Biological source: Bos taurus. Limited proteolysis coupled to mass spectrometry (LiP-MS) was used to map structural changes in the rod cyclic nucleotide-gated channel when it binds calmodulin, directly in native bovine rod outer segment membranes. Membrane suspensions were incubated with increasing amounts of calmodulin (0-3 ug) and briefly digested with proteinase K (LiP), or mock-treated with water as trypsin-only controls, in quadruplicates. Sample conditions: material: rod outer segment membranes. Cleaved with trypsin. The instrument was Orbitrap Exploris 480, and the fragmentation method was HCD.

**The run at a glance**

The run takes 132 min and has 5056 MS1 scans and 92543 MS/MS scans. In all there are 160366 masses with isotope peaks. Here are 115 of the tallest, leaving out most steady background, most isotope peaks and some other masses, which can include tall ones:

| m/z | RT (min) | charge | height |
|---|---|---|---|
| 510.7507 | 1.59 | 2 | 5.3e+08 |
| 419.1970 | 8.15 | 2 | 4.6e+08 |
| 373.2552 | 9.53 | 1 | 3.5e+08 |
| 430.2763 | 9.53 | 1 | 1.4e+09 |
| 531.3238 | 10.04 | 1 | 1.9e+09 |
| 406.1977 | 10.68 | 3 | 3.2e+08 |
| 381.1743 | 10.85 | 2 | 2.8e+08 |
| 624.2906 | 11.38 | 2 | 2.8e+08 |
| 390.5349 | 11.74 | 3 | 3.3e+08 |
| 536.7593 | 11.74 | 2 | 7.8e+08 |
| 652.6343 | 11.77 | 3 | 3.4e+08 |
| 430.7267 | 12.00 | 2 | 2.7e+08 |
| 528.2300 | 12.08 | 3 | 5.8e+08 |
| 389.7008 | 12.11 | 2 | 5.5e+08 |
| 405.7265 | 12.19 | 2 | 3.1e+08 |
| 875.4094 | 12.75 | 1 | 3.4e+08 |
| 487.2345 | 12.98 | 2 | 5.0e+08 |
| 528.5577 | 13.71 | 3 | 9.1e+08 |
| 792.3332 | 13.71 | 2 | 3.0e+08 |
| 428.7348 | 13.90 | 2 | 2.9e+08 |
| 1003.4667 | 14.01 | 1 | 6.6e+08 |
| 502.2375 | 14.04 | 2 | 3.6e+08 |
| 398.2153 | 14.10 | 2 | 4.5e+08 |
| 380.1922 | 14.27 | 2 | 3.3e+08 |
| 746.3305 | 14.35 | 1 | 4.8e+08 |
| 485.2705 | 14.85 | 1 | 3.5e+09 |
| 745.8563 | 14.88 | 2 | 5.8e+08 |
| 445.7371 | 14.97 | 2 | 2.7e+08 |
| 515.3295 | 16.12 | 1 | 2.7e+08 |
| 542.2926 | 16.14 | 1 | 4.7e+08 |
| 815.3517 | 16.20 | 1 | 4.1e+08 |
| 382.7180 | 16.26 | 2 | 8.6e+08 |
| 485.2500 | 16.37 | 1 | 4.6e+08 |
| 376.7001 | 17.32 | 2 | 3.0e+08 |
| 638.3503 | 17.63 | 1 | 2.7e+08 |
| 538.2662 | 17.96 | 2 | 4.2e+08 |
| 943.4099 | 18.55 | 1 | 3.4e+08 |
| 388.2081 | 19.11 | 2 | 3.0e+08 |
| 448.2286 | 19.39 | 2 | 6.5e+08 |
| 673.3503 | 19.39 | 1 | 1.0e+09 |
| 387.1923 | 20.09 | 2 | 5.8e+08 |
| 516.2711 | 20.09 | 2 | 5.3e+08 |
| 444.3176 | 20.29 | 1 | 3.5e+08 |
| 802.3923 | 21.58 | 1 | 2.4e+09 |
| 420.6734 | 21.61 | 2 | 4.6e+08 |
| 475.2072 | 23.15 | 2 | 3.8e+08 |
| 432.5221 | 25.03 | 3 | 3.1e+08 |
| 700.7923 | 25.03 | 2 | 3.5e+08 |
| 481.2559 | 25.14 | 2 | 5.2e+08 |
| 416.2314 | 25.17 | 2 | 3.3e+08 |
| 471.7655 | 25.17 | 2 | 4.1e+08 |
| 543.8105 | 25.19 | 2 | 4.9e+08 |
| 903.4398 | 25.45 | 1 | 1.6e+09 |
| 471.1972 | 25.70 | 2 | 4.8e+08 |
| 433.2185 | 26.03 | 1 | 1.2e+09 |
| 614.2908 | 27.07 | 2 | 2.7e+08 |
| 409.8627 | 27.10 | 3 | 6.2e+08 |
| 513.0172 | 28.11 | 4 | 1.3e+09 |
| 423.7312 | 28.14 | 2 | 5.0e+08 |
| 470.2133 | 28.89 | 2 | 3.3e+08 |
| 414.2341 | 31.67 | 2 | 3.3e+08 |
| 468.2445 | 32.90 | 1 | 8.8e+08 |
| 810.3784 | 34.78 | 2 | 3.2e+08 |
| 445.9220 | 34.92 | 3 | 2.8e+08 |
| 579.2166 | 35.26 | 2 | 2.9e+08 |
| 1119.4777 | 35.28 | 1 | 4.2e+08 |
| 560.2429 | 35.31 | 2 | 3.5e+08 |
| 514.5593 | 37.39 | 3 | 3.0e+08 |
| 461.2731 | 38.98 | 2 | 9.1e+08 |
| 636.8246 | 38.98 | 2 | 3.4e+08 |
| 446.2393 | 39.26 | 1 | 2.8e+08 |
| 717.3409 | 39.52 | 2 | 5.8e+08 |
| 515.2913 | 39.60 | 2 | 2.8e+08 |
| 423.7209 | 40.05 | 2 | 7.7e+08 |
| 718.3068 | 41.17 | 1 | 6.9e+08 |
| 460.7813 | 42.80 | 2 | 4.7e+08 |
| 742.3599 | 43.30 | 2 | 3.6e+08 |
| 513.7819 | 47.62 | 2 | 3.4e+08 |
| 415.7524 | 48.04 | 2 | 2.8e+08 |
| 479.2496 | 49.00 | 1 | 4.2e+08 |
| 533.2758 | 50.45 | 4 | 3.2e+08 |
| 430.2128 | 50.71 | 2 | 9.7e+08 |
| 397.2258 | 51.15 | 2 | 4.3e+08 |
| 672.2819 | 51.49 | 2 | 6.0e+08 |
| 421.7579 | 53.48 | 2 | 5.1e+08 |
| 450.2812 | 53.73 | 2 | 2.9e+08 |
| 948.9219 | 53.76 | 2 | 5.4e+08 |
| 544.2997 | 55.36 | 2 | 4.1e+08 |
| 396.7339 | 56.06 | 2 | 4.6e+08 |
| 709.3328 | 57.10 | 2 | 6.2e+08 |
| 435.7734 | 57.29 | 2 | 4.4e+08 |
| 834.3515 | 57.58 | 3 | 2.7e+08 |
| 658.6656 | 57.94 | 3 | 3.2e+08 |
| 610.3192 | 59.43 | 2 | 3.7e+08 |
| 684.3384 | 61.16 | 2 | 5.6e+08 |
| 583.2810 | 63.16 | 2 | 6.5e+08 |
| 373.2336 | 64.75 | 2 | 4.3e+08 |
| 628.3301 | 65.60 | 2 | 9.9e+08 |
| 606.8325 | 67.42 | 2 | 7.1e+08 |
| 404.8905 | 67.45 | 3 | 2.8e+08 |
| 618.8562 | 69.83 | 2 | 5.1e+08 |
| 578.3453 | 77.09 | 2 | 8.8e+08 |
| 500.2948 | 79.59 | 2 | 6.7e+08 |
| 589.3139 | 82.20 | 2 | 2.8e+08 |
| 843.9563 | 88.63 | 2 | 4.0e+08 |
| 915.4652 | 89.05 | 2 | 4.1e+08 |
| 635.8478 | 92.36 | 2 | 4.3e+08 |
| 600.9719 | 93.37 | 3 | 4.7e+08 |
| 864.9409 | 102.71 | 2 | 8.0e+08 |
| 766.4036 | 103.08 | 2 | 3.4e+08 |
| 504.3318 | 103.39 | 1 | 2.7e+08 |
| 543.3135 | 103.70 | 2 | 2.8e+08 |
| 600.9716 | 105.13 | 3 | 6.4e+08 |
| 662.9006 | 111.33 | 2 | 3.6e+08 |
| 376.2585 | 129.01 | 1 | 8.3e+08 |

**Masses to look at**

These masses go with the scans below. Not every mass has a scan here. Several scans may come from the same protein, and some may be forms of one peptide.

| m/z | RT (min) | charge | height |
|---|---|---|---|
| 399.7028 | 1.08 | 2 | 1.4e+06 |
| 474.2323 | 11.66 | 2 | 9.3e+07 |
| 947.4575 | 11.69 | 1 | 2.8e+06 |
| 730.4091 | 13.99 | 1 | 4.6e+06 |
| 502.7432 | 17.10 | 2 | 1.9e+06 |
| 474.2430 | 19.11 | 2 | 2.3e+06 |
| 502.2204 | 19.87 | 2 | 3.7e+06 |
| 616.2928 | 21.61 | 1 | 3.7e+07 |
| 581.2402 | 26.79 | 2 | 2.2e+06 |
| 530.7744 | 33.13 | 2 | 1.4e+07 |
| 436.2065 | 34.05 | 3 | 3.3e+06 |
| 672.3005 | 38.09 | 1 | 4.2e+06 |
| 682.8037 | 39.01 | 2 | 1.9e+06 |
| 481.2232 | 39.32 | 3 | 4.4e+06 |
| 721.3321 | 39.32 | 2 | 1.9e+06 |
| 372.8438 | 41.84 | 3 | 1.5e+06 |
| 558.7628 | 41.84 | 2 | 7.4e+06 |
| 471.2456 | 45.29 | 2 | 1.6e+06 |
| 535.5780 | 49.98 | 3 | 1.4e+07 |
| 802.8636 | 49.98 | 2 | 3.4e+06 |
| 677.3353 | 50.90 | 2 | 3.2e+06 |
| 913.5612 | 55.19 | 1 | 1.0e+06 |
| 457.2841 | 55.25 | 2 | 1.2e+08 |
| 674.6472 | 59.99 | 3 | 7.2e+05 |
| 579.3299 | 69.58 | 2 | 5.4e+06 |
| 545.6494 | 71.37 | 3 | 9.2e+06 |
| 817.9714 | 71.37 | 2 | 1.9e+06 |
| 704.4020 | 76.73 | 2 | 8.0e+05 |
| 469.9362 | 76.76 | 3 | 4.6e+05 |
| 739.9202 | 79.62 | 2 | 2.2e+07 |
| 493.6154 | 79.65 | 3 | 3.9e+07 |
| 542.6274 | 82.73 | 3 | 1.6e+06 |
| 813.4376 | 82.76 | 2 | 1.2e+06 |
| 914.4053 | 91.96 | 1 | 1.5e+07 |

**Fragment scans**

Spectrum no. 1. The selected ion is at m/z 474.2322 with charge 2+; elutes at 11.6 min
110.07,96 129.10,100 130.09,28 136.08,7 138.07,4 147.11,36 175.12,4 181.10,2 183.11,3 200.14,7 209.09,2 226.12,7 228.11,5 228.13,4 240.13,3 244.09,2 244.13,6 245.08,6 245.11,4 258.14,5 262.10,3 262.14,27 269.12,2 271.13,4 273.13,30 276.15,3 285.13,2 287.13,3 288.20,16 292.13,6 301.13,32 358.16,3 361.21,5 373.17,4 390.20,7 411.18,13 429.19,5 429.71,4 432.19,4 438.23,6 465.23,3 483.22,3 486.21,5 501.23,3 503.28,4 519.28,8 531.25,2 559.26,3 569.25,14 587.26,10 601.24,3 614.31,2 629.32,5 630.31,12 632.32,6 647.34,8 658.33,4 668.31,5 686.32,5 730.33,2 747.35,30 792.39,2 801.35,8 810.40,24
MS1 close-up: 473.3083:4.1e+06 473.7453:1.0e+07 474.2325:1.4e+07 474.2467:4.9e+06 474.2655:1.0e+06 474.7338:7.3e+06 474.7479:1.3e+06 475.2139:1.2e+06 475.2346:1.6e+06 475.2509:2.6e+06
First choice: HYQGTVDK
Est. probability: 0.99
Also possible: none
From: Syntaxin-binding protein 1 (STXBP1, P61763)
Annotation: immonium H (110.07), y1-H2O (129.10), y1-NH3 (130.09), immonium Y (136.08), y1 (147.11), internal GTV-H2O (240.13), y2-H2O (244.13), y2-NH3 (245.11), internal GTV (258.14), y2 (262.14), internal QGT-H2O (269.12), a2 (273.13), b5-H2O++ (285.13), internal QGT (287.13), internal YQ (292.13), b2 (301.13), y3 (361.21), internal GTVD (373.17), b3-H2O (411.18), b3 (429.19), precursor-H2O++ (465.23), b4 (486.21), y5 (519.28), a5 (559.26), b5-H2O (569.25), b5 (587.26), y6-H2O (629.32), y6-NH3 (630.31), y6 (647.34), a6 (658.33), b6-H2O (668.31), b6 (686.32), y7-H2O (792.39), b7 (801.35), y7 (810.40)
Apparently also in the isolation window: AKDELNEK (2+, m/z 473.75): b2 (200.14), y2 (276.15), y3 (390.20), y4 (503.28), y5 (632.32), y6 (747.35)

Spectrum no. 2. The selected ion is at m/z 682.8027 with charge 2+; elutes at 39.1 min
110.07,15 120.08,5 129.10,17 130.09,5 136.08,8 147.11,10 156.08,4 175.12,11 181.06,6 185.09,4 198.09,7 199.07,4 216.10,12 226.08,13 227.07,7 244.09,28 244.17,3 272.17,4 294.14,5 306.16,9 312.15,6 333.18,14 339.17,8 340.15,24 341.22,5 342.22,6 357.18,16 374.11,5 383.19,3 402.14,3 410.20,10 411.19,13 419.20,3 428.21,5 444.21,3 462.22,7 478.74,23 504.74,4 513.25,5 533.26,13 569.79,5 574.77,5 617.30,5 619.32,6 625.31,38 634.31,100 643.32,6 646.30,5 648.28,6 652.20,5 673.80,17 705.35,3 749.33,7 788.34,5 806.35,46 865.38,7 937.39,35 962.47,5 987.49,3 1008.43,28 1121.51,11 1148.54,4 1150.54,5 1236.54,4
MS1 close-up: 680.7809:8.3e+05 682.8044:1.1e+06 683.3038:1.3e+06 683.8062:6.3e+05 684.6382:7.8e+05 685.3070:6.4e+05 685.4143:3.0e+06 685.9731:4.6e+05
First choice: QDLAMGTDAEGEK
Est. probability: 0.99
Also possible: none
From: Syntaxin-binding protein 1 (STXBP1, P61763)
Annotation: y1-H2O (129.10), y1-NH3 (130.09), y1 (147.11), a2 (216.10), b2-H2O (226.08), b2-NH3 (227.07), b2 (244.09), y3 (333.18), b3-H2O (339.17), b3-NH3 (340.15), b3 (357.18), b4-H2O (410.20), b4-NH3 (411.19), b4 (428.21), y4-H2O (444.21), y4 (462.22), y5 (533.26), y6 (648.28), precursor-H2O++ (673.80), y7 (749.33), y8-H2O (788.34), y8 (806.35), y9 (937.39), y10 (1008.43), y11 (1121.51), y12 (1236.54)

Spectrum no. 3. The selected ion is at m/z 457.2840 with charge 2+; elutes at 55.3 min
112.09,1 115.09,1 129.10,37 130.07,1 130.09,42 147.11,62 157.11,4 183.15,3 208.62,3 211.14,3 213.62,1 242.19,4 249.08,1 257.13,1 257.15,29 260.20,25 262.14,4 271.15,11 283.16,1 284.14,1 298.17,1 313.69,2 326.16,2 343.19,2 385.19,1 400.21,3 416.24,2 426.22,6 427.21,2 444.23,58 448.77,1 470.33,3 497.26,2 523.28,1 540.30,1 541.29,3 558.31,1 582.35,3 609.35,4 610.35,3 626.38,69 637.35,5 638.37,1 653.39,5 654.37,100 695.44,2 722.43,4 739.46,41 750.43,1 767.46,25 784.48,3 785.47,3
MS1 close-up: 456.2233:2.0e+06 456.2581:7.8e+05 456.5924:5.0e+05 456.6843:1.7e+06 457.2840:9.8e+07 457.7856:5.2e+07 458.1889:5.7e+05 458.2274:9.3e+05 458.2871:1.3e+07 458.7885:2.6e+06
First choice: RWTPIIK
Est. probability: 0.98
Also possible: none
From: Syntaxin-binding protein 1 (STXBP1, P61763)
Annotation: immonium R-NH3 (112.09), y1-H2O (129.10), y1-NH3 (130.09), y1 (147.11), internal PI-CO (183.15), internal PI (211.14), y2-H2O (242.19), y2 (260.20), b4-H2O++ (262.14), b4++ (271.15), b2-NH3 (326.16), b2 (343.19), internal WTP (385.19), a3 (416.24), b3-H2O (426.22), b3-NH3 (427.21), b3 (444.23), precursor-NH3++ (448.77), y4 (470.33), b4-H2O (523.28), b4 (541.29), a5 (626.38), b5-NH3 (637.35), b5 (654.37), a6 (739.46), b6-NH3 (750.43), b6 (767.46)

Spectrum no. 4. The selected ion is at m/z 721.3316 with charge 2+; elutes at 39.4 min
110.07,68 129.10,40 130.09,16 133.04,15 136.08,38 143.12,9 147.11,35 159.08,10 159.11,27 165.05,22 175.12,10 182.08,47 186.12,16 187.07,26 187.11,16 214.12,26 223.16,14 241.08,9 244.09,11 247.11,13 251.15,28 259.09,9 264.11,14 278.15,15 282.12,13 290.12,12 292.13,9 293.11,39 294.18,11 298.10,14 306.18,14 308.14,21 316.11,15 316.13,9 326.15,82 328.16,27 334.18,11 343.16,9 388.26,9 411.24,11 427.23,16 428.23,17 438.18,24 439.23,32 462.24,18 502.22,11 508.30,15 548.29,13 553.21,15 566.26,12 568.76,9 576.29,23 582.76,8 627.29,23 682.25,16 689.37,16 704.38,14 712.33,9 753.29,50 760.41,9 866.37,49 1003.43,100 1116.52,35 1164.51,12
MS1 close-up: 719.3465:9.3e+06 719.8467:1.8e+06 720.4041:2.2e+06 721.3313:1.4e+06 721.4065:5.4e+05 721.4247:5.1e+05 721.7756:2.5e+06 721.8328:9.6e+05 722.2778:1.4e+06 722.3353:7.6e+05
First choice: STHLHLAEDC(+57.02)MK
Est. probability: 0.99
Also possible: none
From: Syntaxin-binding protein 1 (STXBP1, P61763)
Annotation: immonium H (110.07), y1-H2O (129.10), y1-NH3 (130.09), immonium C(cam) (133.04), y1 (147.11), internal HL-CO (223.16), internal HL (251.15), y2 (278.15), b3-H2O (308.14), b3 (326.15), a4 (411.24), y3 (438.18), b4 (439.23), y8++ (502.22), a5 (548.29), y4 (553.21), b5 (576.29), b10++ (582.76), y10++ (627.29), y5 (682.25), b6 (689.37), precursor-H2O++ (712.33), y6 (753.29), b7 (760.41), y7 (866.37), y8 (1003.43), y9 (1116.52), b10 (1164.51)

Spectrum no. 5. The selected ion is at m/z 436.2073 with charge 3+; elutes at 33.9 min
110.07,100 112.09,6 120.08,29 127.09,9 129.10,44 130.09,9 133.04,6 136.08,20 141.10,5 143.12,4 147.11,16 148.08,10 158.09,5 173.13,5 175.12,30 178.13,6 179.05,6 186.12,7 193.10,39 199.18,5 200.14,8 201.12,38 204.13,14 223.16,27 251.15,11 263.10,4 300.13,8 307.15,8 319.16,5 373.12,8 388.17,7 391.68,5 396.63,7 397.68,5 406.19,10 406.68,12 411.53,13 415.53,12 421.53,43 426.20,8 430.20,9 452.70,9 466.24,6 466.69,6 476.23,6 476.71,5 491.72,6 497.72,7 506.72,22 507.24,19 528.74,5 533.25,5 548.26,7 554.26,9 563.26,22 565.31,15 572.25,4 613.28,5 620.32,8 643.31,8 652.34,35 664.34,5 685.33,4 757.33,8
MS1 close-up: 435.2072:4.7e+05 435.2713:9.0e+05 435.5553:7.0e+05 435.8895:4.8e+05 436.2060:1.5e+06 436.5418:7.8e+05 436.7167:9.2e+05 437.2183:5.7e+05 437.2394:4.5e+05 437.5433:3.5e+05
First choice: unassigned

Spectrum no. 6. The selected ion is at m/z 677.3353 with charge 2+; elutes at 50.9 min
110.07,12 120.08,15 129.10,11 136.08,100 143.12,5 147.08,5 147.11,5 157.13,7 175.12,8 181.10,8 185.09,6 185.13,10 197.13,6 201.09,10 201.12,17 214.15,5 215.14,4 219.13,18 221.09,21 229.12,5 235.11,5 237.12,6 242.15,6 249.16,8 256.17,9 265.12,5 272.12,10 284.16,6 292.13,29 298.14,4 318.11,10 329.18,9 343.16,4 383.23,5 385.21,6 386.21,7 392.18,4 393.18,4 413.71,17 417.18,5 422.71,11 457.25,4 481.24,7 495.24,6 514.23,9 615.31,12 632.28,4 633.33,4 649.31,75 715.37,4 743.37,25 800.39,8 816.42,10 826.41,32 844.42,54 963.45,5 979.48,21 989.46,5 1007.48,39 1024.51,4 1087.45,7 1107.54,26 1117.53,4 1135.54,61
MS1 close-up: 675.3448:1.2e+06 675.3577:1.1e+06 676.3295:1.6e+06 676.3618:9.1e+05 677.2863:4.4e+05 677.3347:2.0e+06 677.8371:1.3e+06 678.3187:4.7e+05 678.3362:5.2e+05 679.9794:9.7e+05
First choice: ERISEQTYQLS
Est. probability: 0.99
Also possible: none
From: Syntaxin-binding protein 1 (STXBP1, P61763)
Annotation: immonium Y (136.08), y2-H2O (201.12), internal QL-CO (214.15), y2 (219.13), internal TY-CO (237.12), internal QL (242.15), internal TY (265.12), internal YQ (292.13), y3-H2O (329.18), internal QTY (393.18), b7-H2O++ (413.71), b7++ (422.71), b8-H2O++ (495.24), b5 (615.31), a6 (715.37), b6 (743.37), a7 (816.42), b7-H2O (826.41), b7 (844.42), a8 (979.48), b8-H2O (989.46), b8 (1007.48), a9 (1107.54), b9-H2O (1117.53), b9 (1135.54)

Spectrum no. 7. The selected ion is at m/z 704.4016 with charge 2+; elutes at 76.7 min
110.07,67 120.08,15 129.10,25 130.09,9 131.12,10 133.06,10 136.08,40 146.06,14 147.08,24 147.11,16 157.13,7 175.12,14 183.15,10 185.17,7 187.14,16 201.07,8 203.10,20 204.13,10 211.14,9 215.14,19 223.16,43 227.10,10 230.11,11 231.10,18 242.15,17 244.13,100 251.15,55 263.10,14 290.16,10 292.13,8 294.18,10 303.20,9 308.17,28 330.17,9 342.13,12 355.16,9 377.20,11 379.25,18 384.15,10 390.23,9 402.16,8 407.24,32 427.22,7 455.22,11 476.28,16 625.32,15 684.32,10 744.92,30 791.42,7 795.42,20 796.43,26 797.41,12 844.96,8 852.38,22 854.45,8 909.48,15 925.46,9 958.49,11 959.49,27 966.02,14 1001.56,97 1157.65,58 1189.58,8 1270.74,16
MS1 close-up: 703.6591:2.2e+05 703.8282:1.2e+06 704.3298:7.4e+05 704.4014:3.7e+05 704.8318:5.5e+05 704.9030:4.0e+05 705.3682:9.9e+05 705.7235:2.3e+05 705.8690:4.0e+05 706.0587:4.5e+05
First choice: HLGVPIVTDSTLR
Est. probability: 0.99
Also possible: none
From: Syntaxin-binding protein 1 (STXBP1, P61763)
Annotation: immonium H (110.07), y1 (175.12), a2 (223.16), b2 (251.15), b3-H2O (290.16), b3 (308.17), a4 (379.25), b4 (407.24), y4 (476.28), y7 (791.42), y9 (1001.56), y11 (1157.65), y12 (1270.74)

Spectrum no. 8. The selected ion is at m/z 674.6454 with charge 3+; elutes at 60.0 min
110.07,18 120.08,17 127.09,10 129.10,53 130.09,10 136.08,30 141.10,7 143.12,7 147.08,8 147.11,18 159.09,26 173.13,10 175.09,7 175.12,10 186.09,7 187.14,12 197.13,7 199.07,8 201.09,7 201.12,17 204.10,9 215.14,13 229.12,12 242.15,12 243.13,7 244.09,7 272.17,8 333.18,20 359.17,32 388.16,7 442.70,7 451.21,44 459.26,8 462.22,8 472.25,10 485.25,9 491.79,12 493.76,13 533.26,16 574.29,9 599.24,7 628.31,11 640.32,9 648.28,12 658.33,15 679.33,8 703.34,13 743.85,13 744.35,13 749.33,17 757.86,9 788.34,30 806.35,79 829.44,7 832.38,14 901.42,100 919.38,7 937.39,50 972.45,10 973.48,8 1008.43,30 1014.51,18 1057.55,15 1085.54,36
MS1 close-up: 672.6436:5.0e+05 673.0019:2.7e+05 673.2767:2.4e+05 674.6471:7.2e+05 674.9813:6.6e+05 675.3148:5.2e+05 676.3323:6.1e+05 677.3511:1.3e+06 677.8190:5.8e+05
Compared with scan 2, the neutral mass is about 657.32 Da heavier. The peaks in common include scan 2's y3, y4, y5, y6, y7, y8, y9 and y10. Moved by the same mass: scan 2's b2 to 901.42 (b7 here), b3 to 1014.51 (b8 here), b4 to 1085.54 (b9 here).
First choice: LC(+57.02)RVEQDLAMGTDAEGEK
Est. probability: 0.99
Also possible: none
From: Syntaxin-binding protein 1 (STXBP1, P61763)
Annotation: y1-H2O (129.10), y1-NH3 (130.09), y1 (147.11), internal AE (201.09), internal VE-CO (201.12), internal VE (229.12), internal QD (244.09), y3 (333.18), b7-NH3++ (442.70), b7++ (451.21), y4 (462.22), y5 (533.26), b5-H2O (640.32), y6 (648.28), b5 (658.33), y7 (749.33), y8-H2O (788.34), y8 (806.35), b7 (901.42), y9-H2O (919.38), y9 (937.39), y10 (1008.43), b8 (1014.51), a9 (1057.55), b9 (1085.54)

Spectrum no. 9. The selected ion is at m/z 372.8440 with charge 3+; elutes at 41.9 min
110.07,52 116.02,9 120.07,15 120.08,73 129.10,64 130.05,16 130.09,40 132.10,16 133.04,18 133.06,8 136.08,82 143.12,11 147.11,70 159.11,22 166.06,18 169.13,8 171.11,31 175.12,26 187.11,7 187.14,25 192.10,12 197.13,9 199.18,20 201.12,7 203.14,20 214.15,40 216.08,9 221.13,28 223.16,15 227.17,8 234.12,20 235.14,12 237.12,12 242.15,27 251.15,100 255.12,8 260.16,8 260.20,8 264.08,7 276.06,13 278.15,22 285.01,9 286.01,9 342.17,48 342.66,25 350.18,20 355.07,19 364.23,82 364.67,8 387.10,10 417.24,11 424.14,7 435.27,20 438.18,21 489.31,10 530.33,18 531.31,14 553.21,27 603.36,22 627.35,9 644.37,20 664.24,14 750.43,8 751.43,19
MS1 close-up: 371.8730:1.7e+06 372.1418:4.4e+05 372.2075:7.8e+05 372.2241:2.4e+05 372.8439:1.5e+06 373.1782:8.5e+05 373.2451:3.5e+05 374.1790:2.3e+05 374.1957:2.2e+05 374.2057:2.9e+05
Relative to scan 4, the neutral mass is about 325.14 Da lighter. Recurring here: that scan's y1, y2, y3 and y4. Moved by the same mass: that scan's b5 to 251.15 (b2 here), b6 to 364.23 (b3 here), b7 to 435.27 (b4 here).
First choice: LHLAEDC(+57.02)MK
Est. probability: 0.99
Also possible: none
From: Syntaxin-binding protein 1 (STXBP1, P61763)
Annotation: immonium H (110.07), y1-H2O (129.10), y1-NH3 (130.09), immonium C(cam) (133.04), y1 (147.11), a2 (223.16), b2 (251.15), y2 (278.15), b3 (364.23), b4 (435.27), y3 (438.18), y4 (553.21), y5-H2O (664.24)

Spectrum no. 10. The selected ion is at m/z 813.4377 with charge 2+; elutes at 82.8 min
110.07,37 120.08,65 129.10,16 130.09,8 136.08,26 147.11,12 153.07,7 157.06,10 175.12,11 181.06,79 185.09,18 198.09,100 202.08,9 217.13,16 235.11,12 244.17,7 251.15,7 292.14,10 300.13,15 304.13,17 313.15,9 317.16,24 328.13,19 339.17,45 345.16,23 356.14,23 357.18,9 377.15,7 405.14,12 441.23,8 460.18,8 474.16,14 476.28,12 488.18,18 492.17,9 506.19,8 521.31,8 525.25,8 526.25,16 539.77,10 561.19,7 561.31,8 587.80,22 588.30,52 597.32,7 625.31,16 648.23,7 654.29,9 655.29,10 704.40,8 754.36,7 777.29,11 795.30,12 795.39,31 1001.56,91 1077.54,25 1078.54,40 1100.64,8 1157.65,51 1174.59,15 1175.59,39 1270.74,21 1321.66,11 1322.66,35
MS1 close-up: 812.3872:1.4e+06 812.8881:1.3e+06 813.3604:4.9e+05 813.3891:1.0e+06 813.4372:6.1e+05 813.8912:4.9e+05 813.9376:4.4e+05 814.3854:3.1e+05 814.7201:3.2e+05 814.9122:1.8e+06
Against scan 7, the neutral mass is about 218.07 Da heavier. Recurring here: scan 7's y1, y4, y9, y11 and y12. Shifted by that mass: that scan's b3 to 526.25 (b5 here), b4 to 625.31 (b6 here).
First choice: M(+15.99)AHLGVPIVTDSTLR
Est. probability: 0.99
Also possible: none
From: Syntaxin-binding protein 1 (STXBP1, P61763)
Annotation: immonium H (110.07), y1 (175.12), b3-CH4SO (292.14), b3 (356.14), y4 (476.28), b5 (526.25), b6-CH4SO (561.31), a6 (597.32), b6 (625.31), y13++ (704.40), y9 (1001.56), y10 (1100.64), y11 (1157.65), y12 (1270.74)

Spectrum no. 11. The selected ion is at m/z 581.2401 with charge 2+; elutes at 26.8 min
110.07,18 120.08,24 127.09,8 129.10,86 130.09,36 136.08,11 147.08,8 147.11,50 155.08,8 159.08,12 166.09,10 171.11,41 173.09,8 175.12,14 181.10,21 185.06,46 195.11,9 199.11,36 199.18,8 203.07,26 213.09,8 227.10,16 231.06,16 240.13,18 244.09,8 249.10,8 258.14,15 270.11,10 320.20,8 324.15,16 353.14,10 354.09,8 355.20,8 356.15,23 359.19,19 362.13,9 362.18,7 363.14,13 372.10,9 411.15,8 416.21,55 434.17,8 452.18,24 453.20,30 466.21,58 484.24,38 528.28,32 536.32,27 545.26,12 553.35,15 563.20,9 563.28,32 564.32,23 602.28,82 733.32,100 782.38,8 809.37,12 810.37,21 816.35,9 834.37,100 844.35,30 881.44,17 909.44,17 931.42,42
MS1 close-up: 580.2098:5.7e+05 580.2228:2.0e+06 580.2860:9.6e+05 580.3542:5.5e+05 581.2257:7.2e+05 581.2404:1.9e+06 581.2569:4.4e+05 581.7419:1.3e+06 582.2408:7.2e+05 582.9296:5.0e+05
First choice: DDPTMGEGPDK
Est. probability: 0.99
Also possible: none
From: Syntaxin-binding protein 1 (STXBP1, P61763)
Annotation: internal GP-CO (127.09), y1-H2O (129.10), y1-NH3 (130.09), y1 (147.11), internal GP (155.08), internal PT-CO (171.11), internal PT-H2O (181.10), internal PT (199.11), a2 (203.07), internal DP (213.09), b2 (231.06), internal GEG (244.09), internal GPD (270.11), y3 (359.19), b4-H2O (411.15), y4 (416.21), y9++ (466.21), y5 (545.26), y6 (602.28), y7 (733.32), y8-H2O (816.35), y8 (834.37), y9 (931.42)

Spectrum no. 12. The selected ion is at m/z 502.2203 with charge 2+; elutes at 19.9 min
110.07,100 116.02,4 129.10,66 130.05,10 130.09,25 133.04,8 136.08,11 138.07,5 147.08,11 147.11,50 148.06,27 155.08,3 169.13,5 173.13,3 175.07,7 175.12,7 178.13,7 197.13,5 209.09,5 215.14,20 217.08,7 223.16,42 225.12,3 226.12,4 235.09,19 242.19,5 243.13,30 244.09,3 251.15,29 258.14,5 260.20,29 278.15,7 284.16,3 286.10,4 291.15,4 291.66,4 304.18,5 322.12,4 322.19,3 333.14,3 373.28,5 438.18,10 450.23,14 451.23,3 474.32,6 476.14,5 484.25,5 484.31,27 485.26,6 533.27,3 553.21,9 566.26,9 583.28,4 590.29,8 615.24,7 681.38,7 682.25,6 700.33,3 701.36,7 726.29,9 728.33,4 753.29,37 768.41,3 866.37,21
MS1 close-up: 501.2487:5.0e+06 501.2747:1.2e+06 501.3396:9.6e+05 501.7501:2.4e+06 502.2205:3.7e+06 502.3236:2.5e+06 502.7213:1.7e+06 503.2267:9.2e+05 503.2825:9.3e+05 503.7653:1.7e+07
Relative to scan 9, this peptide measures about 113.08 Da lighter. Shared peaks include that scan's y1, y2, y3 and y4. Shifted by that mass: scan 9's b3 to 251.15 (b2 here), b4 to 322.19 (b3 here).
First choice: HLAEDC(+57.02)MK
Est. probability: 0.99
Also possible: none
From: Syntaxin-binding protein 1 (STXBP1, P61763)
Annotation: immonium H (110.07), y1-H2O (129.10), y1-NH3 (130.09), immonium C(cam) (133.04), y1 (147.11), a2 (223.16), b4++ (226.12), b2 (251.15), y2 (278.15), b3-H2O (304.18), b3 (322.19), y3 (438.18), b4 (451.23), internal AEDC(+57.02) (476.14), y4 (553.21), b5 (566.26), y5 (682.25), b6 (726.29), y6 (753.29), y7 (866.37)

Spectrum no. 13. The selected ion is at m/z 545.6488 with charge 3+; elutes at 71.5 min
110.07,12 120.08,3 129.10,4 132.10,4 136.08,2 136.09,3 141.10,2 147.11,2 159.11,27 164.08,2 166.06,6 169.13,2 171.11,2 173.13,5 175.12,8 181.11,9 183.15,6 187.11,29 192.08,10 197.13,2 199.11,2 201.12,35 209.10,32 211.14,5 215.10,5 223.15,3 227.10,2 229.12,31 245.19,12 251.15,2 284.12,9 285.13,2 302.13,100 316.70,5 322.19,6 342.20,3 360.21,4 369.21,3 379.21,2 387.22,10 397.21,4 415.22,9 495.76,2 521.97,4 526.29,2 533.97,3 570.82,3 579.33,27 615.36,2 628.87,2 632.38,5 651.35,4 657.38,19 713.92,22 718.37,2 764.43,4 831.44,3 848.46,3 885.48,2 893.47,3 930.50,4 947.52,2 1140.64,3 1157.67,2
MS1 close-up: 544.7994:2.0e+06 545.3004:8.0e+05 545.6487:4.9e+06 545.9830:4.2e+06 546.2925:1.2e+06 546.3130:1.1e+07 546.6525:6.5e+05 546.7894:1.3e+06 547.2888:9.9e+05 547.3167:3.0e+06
First choice: AHLGVPIVTDSTLRR
Est. probability: 0.99
Also possible: none
From: Syntaxin-binding protein 1 (STXBP1, P61763)
Annotation: immonium H (110.07), y1 (175.12), a2 (181.11), b2 (209.10), y5++ (316.70), b3 (322.19), b4 (379.21), y14+++ (521.97), internal PIVTD (526.29), y10-NH3++ (570.82), y10++ (579.33), y5-NH3 (615.36), y11++ (628.87), y5 (632.38), y12++ (657.38), y13++ (713.92), y7-NH3 (831.44), y7 (848.46), y8-NH3 (930.50), y8 (947.52), y10-NH3 (1140.64), y10 (1157.67)

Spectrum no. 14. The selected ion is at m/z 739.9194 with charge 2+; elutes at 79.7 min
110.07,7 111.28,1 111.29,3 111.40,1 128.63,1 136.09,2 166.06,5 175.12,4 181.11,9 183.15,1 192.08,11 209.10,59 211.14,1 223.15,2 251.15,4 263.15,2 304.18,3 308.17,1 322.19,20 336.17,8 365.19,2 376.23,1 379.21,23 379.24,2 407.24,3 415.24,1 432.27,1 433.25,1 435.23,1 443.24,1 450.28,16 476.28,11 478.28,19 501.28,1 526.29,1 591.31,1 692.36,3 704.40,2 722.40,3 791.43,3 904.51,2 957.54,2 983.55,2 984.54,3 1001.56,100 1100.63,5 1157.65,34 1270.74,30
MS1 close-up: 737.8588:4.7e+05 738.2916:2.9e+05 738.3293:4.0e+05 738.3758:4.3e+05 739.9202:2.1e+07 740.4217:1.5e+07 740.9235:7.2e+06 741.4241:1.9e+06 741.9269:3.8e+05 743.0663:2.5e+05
Against scan 7, this peptide measures about 71.04 Da heavier. Recurring here: scan 7's y1, y4, y7, y9, y11 and y12. Moved by the same mass: scan 7's b2 to 322.19 (b3 here), b3 to 379.21 (b4 here), b4 to 478.28 (b5 here).
First choice: AHLGVPIVTDSTLR
Est. probability: 0.99
Also possible: none
From: Syntaxin-binding protein 1 (STXBP1, P61763)
Annotation: immonium H (110.07), y1 (175.12), a2 (181.11), internal PI-CO (183.15), b2 (209.10), internal PI (211.14), internal HL-CO (223.15), internal HL (251.15), b3-H2O (304.18), internal HLG (308.17), b3 (322.19), b4 (379.21), internal HLGV (407.24), a5 (450.28), y4 (476.28), b5 (478.28), y9++ (501.28), internal PIVTD (526.29), y5 (591.31), y6 (692.36), y13++ (704.40), y7 (791.43), y8 (904.51), y9-H2O (983.55), y9-NH3 (984.54), y9 (1001.56), y10 (1100.63), y11 (1157.65), y12 (1270.74)

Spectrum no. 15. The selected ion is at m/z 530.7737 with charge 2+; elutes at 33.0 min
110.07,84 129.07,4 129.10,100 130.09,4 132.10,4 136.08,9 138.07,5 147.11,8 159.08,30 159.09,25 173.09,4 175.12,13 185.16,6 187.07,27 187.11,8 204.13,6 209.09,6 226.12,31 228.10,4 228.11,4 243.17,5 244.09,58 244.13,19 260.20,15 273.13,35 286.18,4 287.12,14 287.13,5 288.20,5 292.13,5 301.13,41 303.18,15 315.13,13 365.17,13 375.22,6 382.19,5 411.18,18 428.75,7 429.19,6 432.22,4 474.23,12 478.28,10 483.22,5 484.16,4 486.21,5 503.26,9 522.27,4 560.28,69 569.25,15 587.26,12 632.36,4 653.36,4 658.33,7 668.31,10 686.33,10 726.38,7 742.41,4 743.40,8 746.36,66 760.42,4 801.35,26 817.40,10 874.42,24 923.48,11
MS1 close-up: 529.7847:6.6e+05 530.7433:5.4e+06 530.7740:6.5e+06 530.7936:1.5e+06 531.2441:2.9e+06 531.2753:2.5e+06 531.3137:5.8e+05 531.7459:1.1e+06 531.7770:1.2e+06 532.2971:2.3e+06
Relative to scan 1, the neutral mass is about 113.08 Da heavier. Shared peaks include that scan's b2, b3, b4, b5, b6 and b7. Moved by the same mass: scan 1's y1 to 260.20 (y2 here), y2 to 375.22 (y3 here), y5 to 632.36 (y6 here), y6 to 760.42 (y7 here), y7 to 923.48 (y8 here).
First choice: HYQGTVDKL
Est. probability: 0.99
Also possible: none
From: Syntaxin-binding protein 1 (STXBP1, P61763)
Annotation: immonium H (110.07), y1 (132.10), immonium Y (136.08), y2-NH3 (243.17), y2 (260.20), a2 (273.13), internal QGT (287.13), b2 (301.13), y3 (375.22), b3-H2O (411.18), b3 (429.19), b4 (486.21), b5-H2O (569.25), b5 (587.26), y6 (632.36), a6 (658.33), b6-H2O (668.31), b6 (686.33), y7-H2O (742.41), y7-NH3 (743.40), y7 (760.42), b7 (801.35), y8 (923.48)

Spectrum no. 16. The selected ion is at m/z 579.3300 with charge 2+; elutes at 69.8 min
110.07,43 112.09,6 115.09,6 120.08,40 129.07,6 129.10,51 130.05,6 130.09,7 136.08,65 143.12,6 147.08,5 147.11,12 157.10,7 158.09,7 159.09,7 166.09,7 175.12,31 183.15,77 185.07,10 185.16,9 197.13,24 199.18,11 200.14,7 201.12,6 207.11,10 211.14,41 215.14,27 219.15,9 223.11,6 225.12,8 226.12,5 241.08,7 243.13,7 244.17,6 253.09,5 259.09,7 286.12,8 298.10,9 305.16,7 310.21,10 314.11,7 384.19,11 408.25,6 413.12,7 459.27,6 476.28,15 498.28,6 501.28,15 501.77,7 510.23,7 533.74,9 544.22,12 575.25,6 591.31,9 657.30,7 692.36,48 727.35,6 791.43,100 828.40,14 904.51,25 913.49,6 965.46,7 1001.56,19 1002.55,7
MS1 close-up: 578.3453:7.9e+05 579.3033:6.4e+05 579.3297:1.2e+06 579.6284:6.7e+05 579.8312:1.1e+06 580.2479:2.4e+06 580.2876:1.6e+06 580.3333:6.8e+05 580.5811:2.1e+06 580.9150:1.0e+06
Compared with scan 7, the neutral mass is about 250.14 Da lighter. The peaks in common include scan 7's y1, y4, y7 and y9. Moved by the same mass: that scan's b4 to 157.10 (b2 here).
First choice: GVPIVTDSTLR
Est. probability: 0.99
Also possible: none
From: Syntaxin-binding protein 1 (STXBP1, P61763)
Annotation: immonium R-NH3 (112.09), a2 (129.10), b2 (157.10), y1-NH3 (158.09), y1 (175.12), internal VPI (310.21), y4 (476.28), y9++ (501.28), y5 (591.31), y6 (692.36), y7 (791.43), y8 (904.51), y9 (1001.56)

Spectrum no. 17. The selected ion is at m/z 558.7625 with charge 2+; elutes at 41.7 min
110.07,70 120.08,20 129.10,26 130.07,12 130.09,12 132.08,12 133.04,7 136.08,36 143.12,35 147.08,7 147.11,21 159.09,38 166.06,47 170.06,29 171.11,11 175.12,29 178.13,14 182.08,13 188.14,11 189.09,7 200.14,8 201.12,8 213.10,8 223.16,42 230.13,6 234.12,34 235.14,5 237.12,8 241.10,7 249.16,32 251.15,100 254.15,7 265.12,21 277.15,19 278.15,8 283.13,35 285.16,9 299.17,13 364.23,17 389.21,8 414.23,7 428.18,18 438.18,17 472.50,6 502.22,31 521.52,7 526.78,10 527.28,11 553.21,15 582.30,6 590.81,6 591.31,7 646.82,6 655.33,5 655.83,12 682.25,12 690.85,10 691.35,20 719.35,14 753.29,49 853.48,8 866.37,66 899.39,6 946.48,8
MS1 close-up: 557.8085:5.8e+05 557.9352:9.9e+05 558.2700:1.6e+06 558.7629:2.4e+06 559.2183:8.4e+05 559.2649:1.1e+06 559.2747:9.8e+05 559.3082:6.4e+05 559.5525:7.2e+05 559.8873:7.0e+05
The same neutral mass as scan 9, at another charge and at about the same time. Recurring here: that scan's b2, b3, y1, y2, y3 and y4.
First choice: LHLAEDC(+57.02)MK
Est. probability: 0.99
Also possible: none
From: Syntaxin-binding protein 1 (STXBP1, P61763)
Annotation: immonium H (110.07), y1-H2O (129.10), y1-NH3 (130.09), immonium C(cam) (133.04), y1 (147.11), a2 (223.16), b2 (251.15), y2 (278.15), b3 (364.23), y3 (438.18), y8++ (502.22), y4 (553.21), y5 (682.25), y6 (753.29), y7 (866.37)

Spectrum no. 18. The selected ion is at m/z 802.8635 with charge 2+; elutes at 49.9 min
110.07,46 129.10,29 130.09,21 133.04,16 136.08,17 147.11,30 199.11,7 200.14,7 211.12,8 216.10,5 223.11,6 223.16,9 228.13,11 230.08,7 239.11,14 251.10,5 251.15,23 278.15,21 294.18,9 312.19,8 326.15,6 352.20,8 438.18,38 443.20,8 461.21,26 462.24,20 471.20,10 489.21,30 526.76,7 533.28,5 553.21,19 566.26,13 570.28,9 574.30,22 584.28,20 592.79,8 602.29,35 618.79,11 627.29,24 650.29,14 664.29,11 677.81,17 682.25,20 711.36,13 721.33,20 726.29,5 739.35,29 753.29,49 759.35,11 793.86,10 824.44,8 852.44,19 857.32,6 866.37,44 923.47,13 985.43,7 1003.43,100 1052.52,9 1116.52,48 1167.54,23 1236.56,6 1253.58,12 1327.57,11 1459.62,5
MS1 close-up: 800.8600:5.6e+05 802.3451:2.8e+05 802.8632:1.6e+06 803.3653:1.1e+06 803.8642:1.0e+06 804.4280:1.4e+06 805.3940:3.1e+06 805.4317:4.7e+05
Compared with scan 4, the neutral mass is about 163.06 Da heavier. The peaks in common include that scan's y3, y4, y5, y6, y7, y8, y9 and y10++. Moved by the same mass: scan 4's b3 to 489.21 (b4 here), b4 to 602.29 (b5 here), b5 to 739.35 (b6 here), b6 to 852.44 (b7 here), b7 to 923.47 (b8 here).
First choice: YSTHLHLAEDC(+57.02)MK
Est. probability: 0.99
Also possible: none
From: Syntaxin-binding protein 1 (STXBP1, P61763)
Annotation: immonium H (110.07), y1-H2O (129.10), y1-NH3 (130.09), immonium C(cam) (133.04), immonium Y (136.08), y1 (147.11), internal TH-CO (211.12), a2 (223.11), internal HL-CO (223.16), internal TH (239.11), b2 (251.10), internal HL (251.15), y2 (278.15), internal STH (326.15), internal THL (352.20), y3 (438.18), a4 (461.21), b8++ (462.24), b4-H2O (471.20), b4 (489.21), b9++ (526.76), y4 (553.21), a5 (574.30), b10++ (584.28), b5 (602.29), y10++ (627.29), b11++ (664.29), y11++ (677.81), y5 (682.25), a6 (711.36), y12++ (721.33), b6 (739.35), y6 (753.29), precursor-H2O++ (793.86), a7 (824.44), b7 (852.44), y7 (866.37), b8 (923.47), y8-H2O (985.43), y8 (1003.43), b9 (1052.52), y9 (1116.52), b10 (1167.54), y10 (1253.58), b11 (1327.57)

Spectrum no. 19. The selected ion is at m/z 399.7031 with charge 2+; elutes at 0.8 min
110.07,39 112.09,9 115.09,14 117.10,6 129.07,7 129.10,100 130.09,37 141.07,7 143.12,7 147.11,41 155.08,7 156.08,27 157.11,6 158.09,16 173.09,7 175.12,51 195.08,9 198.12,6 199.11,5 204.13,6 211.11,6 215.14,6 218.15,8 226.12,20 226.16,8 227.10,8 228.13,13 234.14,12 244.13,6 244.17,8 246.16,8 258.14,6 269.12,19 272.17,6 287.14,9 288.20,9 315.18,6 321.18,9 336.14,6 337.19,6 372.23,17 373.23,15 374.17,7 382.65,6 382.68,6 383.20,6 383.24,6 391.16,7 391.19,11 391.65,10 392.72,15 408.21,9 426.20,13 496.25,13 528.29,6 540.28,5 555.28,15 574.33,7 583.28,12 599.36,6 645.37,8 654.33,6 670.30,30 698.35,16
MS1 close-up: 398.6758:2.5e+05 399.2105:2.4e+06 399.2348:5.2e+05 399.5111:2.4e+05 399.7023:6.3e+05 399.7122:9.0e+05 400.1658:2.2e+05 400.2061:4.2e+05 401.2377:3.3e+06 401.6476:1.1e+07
First choice: KDFSSSK
Est. probability: 0.99
Also possible: none
From: Syntaxin-binding protein 1 (STXBP1, P61763)
Annotation: y1-H2O (129.10), y1-NH3 (130.09), y1 (147.11), b2-H2O (226.12), b2-NH3 (227.10), y2 (234.14), b2 (244.13), y3 (321.18), b3-NH3 (374.17), b3 (391.19), y4 (408.21), y5 (555.28), y6 (670.30)

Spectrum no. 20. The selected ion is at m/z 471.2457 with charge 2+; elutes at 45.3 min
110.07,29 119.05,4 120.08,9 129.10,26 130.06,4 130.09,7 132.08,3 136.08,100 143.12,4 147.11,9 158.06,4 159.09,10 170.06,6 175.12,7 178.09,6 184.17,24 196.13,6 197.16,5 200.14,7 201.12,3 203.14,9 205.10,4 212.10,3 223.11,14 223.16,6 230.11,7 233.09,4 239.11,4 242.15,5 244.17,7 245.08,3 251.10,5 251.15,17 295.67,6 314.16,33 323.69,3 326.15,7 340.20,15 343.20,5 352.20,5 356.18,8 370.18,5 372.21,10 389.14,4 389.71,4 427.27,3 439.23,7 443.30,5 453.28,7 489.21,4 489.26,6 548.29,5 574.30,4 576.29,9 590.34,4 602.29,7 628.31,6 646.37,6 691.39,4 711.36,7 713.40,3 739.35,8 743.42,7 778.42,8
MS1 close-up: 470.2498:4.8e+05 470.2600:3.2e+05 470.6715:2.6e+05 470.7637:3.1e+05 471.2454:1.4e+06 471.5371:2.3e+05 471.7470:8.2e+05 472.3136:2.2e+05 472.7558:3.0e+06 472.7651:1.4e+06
Relative to scan 18, the neutral mass is about 663.24 Da lighter. Recurring here: scan 18's b2, b4, b5 and b6. Moved by the same mass, divided by the ion's charge: scan 18's y7 to 203.14 (y2 here), y8 to 340.20 (y3 here), y9 to 453.28 (y4 here), y10 to 590.34 (y5 here), y10++ to 295.67 (y5++ here).
First choice: YSTHLHLA
Est. probability: 0.99
Also possible: none
From: Syntaxin-binding protein 1 (STXBP1, P61763)
Annotation: immonium H (110.07), immonium Y (136.08), y2 (203.14), a2 (223.11), internal HL-CO (223.16), b2-H2O (233.09), internal TH (239.11), b2 (251.10), internal HL (251.15), y5++ (295.67), internal STH (326.15), y3 (340.20), internal THL (352.20), b6++ (370.18), y7++ (389.71), internal STHL (439.23), y4 (453.28), b4 (489.21), internal THLH (489.26), a5 (574.30), y5 (590.34), b5 (602.29), y6 (691.39), a6 (711.36), b6 (739.35), y7 (778.42)

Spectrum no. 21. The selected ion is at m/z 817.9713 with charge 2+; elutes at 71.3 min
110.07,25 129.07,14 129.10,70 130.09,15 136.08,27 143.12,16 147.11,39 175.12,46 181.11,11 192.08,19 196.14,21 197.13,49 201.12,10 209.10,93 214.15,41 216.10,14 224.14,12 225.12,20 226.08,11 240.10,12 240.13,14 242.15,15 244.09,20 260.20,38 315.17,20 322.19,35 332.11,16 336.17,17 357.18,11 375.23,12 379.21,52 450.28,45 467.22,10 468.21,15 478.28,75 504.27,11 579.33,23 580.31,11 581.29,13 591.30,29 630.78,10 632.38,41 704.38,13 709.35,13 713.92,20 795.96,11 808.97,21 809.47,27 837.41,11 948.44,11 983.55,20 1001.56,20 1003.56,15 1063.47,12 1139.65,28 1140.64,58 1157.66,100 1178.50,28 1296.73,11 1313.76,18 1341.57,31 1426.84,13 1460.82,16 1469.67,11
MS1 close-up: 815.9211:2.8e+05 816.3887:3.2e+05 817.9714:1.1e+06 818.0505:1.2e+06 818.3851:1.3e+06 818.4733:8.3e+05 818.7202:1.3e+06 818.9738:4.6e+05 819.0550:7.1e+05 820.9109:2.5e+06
Same neutral mass as scan 13, at another charge and at about the same time. Recurring here: that scan's b2, b3, b4, y1, y5, y10, y10++ and y13++.
First choice: AHLGVPIVTDSTLRR
Est. probability: 0.90
Also possible: none
From: Syntaxin-binding protein 1 (STXBP1, P61763)
Annotation: immonium H (110.07), y1 (175.12), a2 (181.11), internal VP (197.13), internal VT (201.12), b2 (209.10), b3 (322.19), b4 (379.21), a5 (450.28), b5 (478.28), y10++ (579.33), y5 (632.38), y13++ (713.92), precursor-H2O++ (808.97), precursor-H2O++ M+1 (809.47), b10 (1003.56), y10-H2O (1139.65), y10-NH3 (1140.64), y10 (1157.66), y12-NH3 (1296.73), y12 (1313.76), y13 (1426.84), b14 (1460.82)

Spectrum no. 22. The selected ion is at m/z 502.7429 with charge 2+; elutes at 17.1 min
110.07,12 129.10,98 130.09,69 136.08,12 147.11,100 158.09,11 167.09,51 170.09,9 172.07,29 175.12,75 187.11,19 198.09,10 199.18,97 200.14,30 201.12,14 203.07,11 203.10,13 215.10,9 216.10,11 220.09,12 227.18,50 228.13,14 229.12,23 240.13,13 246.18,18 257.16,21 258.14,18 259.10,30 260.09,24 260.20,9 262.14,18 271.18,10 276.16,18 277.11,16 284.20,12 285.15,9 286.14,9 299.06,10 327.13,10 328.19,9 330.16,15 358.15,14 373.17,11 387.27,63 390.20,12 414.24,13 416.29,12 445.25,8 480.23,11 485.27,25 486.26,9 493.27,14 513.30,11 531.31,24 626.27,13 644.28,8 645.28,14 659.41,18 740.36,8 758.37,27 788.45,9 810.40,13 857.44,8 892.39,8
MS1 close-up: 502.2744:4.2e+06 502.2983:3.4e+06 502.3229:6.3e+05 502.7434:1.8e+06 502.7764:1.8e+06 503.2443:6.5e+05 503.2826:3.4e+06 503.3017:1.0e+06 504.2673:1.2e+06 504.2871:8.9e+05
Compared with scan 1, the neutral mass is about 57.02 Da heavier. Shared peaks include scan 1's y1, y2 and y7. Shifted by that mass: that scan's b2 to 358.15, b5 to 644.28.
First choice: H(+57.02)YQGTVDK
Est. probability: 0.50
Also possible: (+57.02)-HYQGTVDK (prob. 0.35)
From: Syntaxin-binding protein 1 (STXBP1, P61763)
Annotation (top candidate): immonium H (110.07), y1-H2O (129.10), y1-NH3 (130.09), immonium Y (136.08), y1 (147.11), a1 (167.09), internal GTV-H2O (240.13), internal GTV (258.14), y2 (262.14), a2 (330.16), b2 (358.15), internal GTVD (373.17), b5-H2O (626.27), b5 (644.28), y7 (810.40)

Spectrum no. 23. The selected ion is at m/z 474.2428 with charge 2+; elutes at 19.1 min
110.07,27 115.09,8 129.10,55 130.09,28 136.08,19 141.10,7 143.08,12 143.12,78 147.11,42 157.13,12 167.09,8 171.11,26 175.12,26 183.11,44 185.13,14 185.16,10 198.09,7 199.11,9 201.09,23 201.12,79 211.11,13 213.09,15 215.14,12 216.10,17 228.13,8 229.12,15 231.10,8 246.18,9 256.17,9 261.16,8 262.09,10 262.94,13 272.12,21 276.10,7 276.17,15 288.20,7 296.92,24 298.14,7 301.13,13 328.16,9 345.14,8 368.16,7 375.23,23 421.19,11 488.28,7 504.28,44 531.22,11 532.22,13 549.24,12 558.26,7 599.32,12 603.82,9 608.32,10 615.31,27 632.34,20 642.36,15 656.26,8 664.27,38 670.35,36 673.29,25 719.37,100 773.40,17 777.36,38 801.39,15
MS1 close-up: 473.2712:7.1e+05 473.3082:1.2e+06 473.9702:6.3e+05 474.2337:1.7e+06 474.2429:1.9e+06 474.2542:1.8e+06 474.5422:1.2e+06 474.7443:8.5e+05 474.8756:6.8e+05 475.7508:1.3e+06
First choice: EVSQEVTR
Est. probability: 0.99
Also possible: none
From: Syntaxin-binding protein 1 (STXBP1, P61763)
Annotation: y1 (175.12), a2 (201.12), b2-H2O (211.11), b2 (229.12), y2 (276.17), b3-H2O (298.14), internal SQE (345.14), y3 (375.23), y4 (504.28), y5-NH3 (615.31), y5 (632.34), y6 (719.37)

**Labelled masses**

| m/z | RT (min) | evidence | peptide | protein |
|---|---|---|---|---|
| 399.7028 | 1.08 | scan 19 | KDFSSSK | STXBP1 |
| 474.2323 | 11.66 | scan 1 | HYQGTVDK | STXBP1 |
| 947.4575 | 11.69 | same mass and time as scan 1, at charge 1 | HYQGTVDK | STXBP1 |
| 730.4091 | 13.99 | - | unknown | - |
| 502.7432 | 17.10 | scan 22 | H(+57.02)YQGTVDK (site uncertain) | STXBP1 |
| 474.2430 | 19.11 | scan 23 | EVSQEVTR | STXBP1 |
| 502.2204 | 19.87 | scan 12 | HLAEDC(+57.02)MK | STXBP1 |
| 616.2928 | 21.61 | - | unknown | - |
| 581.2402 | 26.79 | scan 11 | DDPTMGEGPDK | STXBP1 |
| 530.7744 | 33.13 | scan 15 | HYQGTVDKL | STXBP1 |
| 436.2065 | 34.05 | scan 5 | unknown | - |
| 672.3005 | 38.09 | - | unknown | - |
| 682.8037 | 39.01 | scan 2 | QDLAMGTDAEGEK | STXBP1 |
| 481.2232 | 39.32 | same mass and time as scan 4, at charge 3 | STHLHLAEDC(+57.02)MK | STXBP1 |
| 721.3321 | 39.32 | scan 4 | STHLHLAEDC(+57.02)MK | STXBP1 |
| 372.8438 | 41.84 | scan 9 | LHLAEDC(+57.02)MK | STXBP1 |
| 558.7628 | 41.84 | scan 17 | LHLAEDC(+57.02)MK | STXBP1 |
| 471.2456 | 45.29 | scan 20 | YSTHLHLA | STXBP1 |
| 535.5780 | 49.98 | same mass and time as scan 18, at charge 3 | YSTHLHLAEDC(+57.02)MK | STXBP1 |
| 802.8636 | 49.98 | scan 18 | YSTHLHLAEDC(+57.02)MK | STXBP1 |
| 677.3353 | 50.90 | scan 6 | ERISEQTYQLS | STXBP1 |
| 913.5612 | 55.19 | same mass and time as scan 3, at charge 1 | RWTPIIK | STXBP1 |
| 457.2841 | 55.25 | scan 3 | RWTPIIK | STXBP1 |
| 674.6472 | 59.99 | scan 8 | LC(+57.02)RVEQDLAMGTDAEGEK | STXBP1 |
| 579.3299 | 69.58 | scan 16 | GVPIVTDSTLR | STXBP1 |
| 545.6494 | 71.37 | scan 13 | AHLGVPIVTDSTLRR | STXBP1 |
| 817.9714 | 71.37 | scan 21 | AHLGVPIVTDSTLRR | STXBP1 |
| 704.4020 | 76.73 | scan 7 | HLGVPIVTDSTLR | STXBP1 |
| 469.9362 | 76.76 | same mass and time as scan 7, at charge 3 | HLGVPIVTDSTLR | STXBP1 |
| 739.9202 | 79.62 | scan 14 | AHLGVPIVTDSTLR | STXBP1 |
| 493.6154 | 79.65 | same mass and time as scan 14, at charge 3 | AHLGVPIVTDSTLR | STXBP1 |
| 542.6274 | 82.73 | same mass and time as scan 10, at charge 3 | M(+15.99)AHLGVPIVTDSTLR | STXBP1 |
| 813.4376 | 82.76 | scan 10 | M(+15.99)AHLGVPIVTDSTLR | STXBP1 |
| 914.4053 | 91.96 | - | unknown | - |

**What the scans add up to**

- Scans 1, 2, 3, 4, 6, 7, 8, 9, 10, 11, 12, 13, 14, 15, 16, 17, 18, 19, 20, 21, 22 and 23: 19 peptides of Syntaxin-binding protein 1 (STXBP1, P61763). These scans cover residues 215-225, 298-305, 308-314, 344-382, 443-458 and 466-483 of its 594 residues.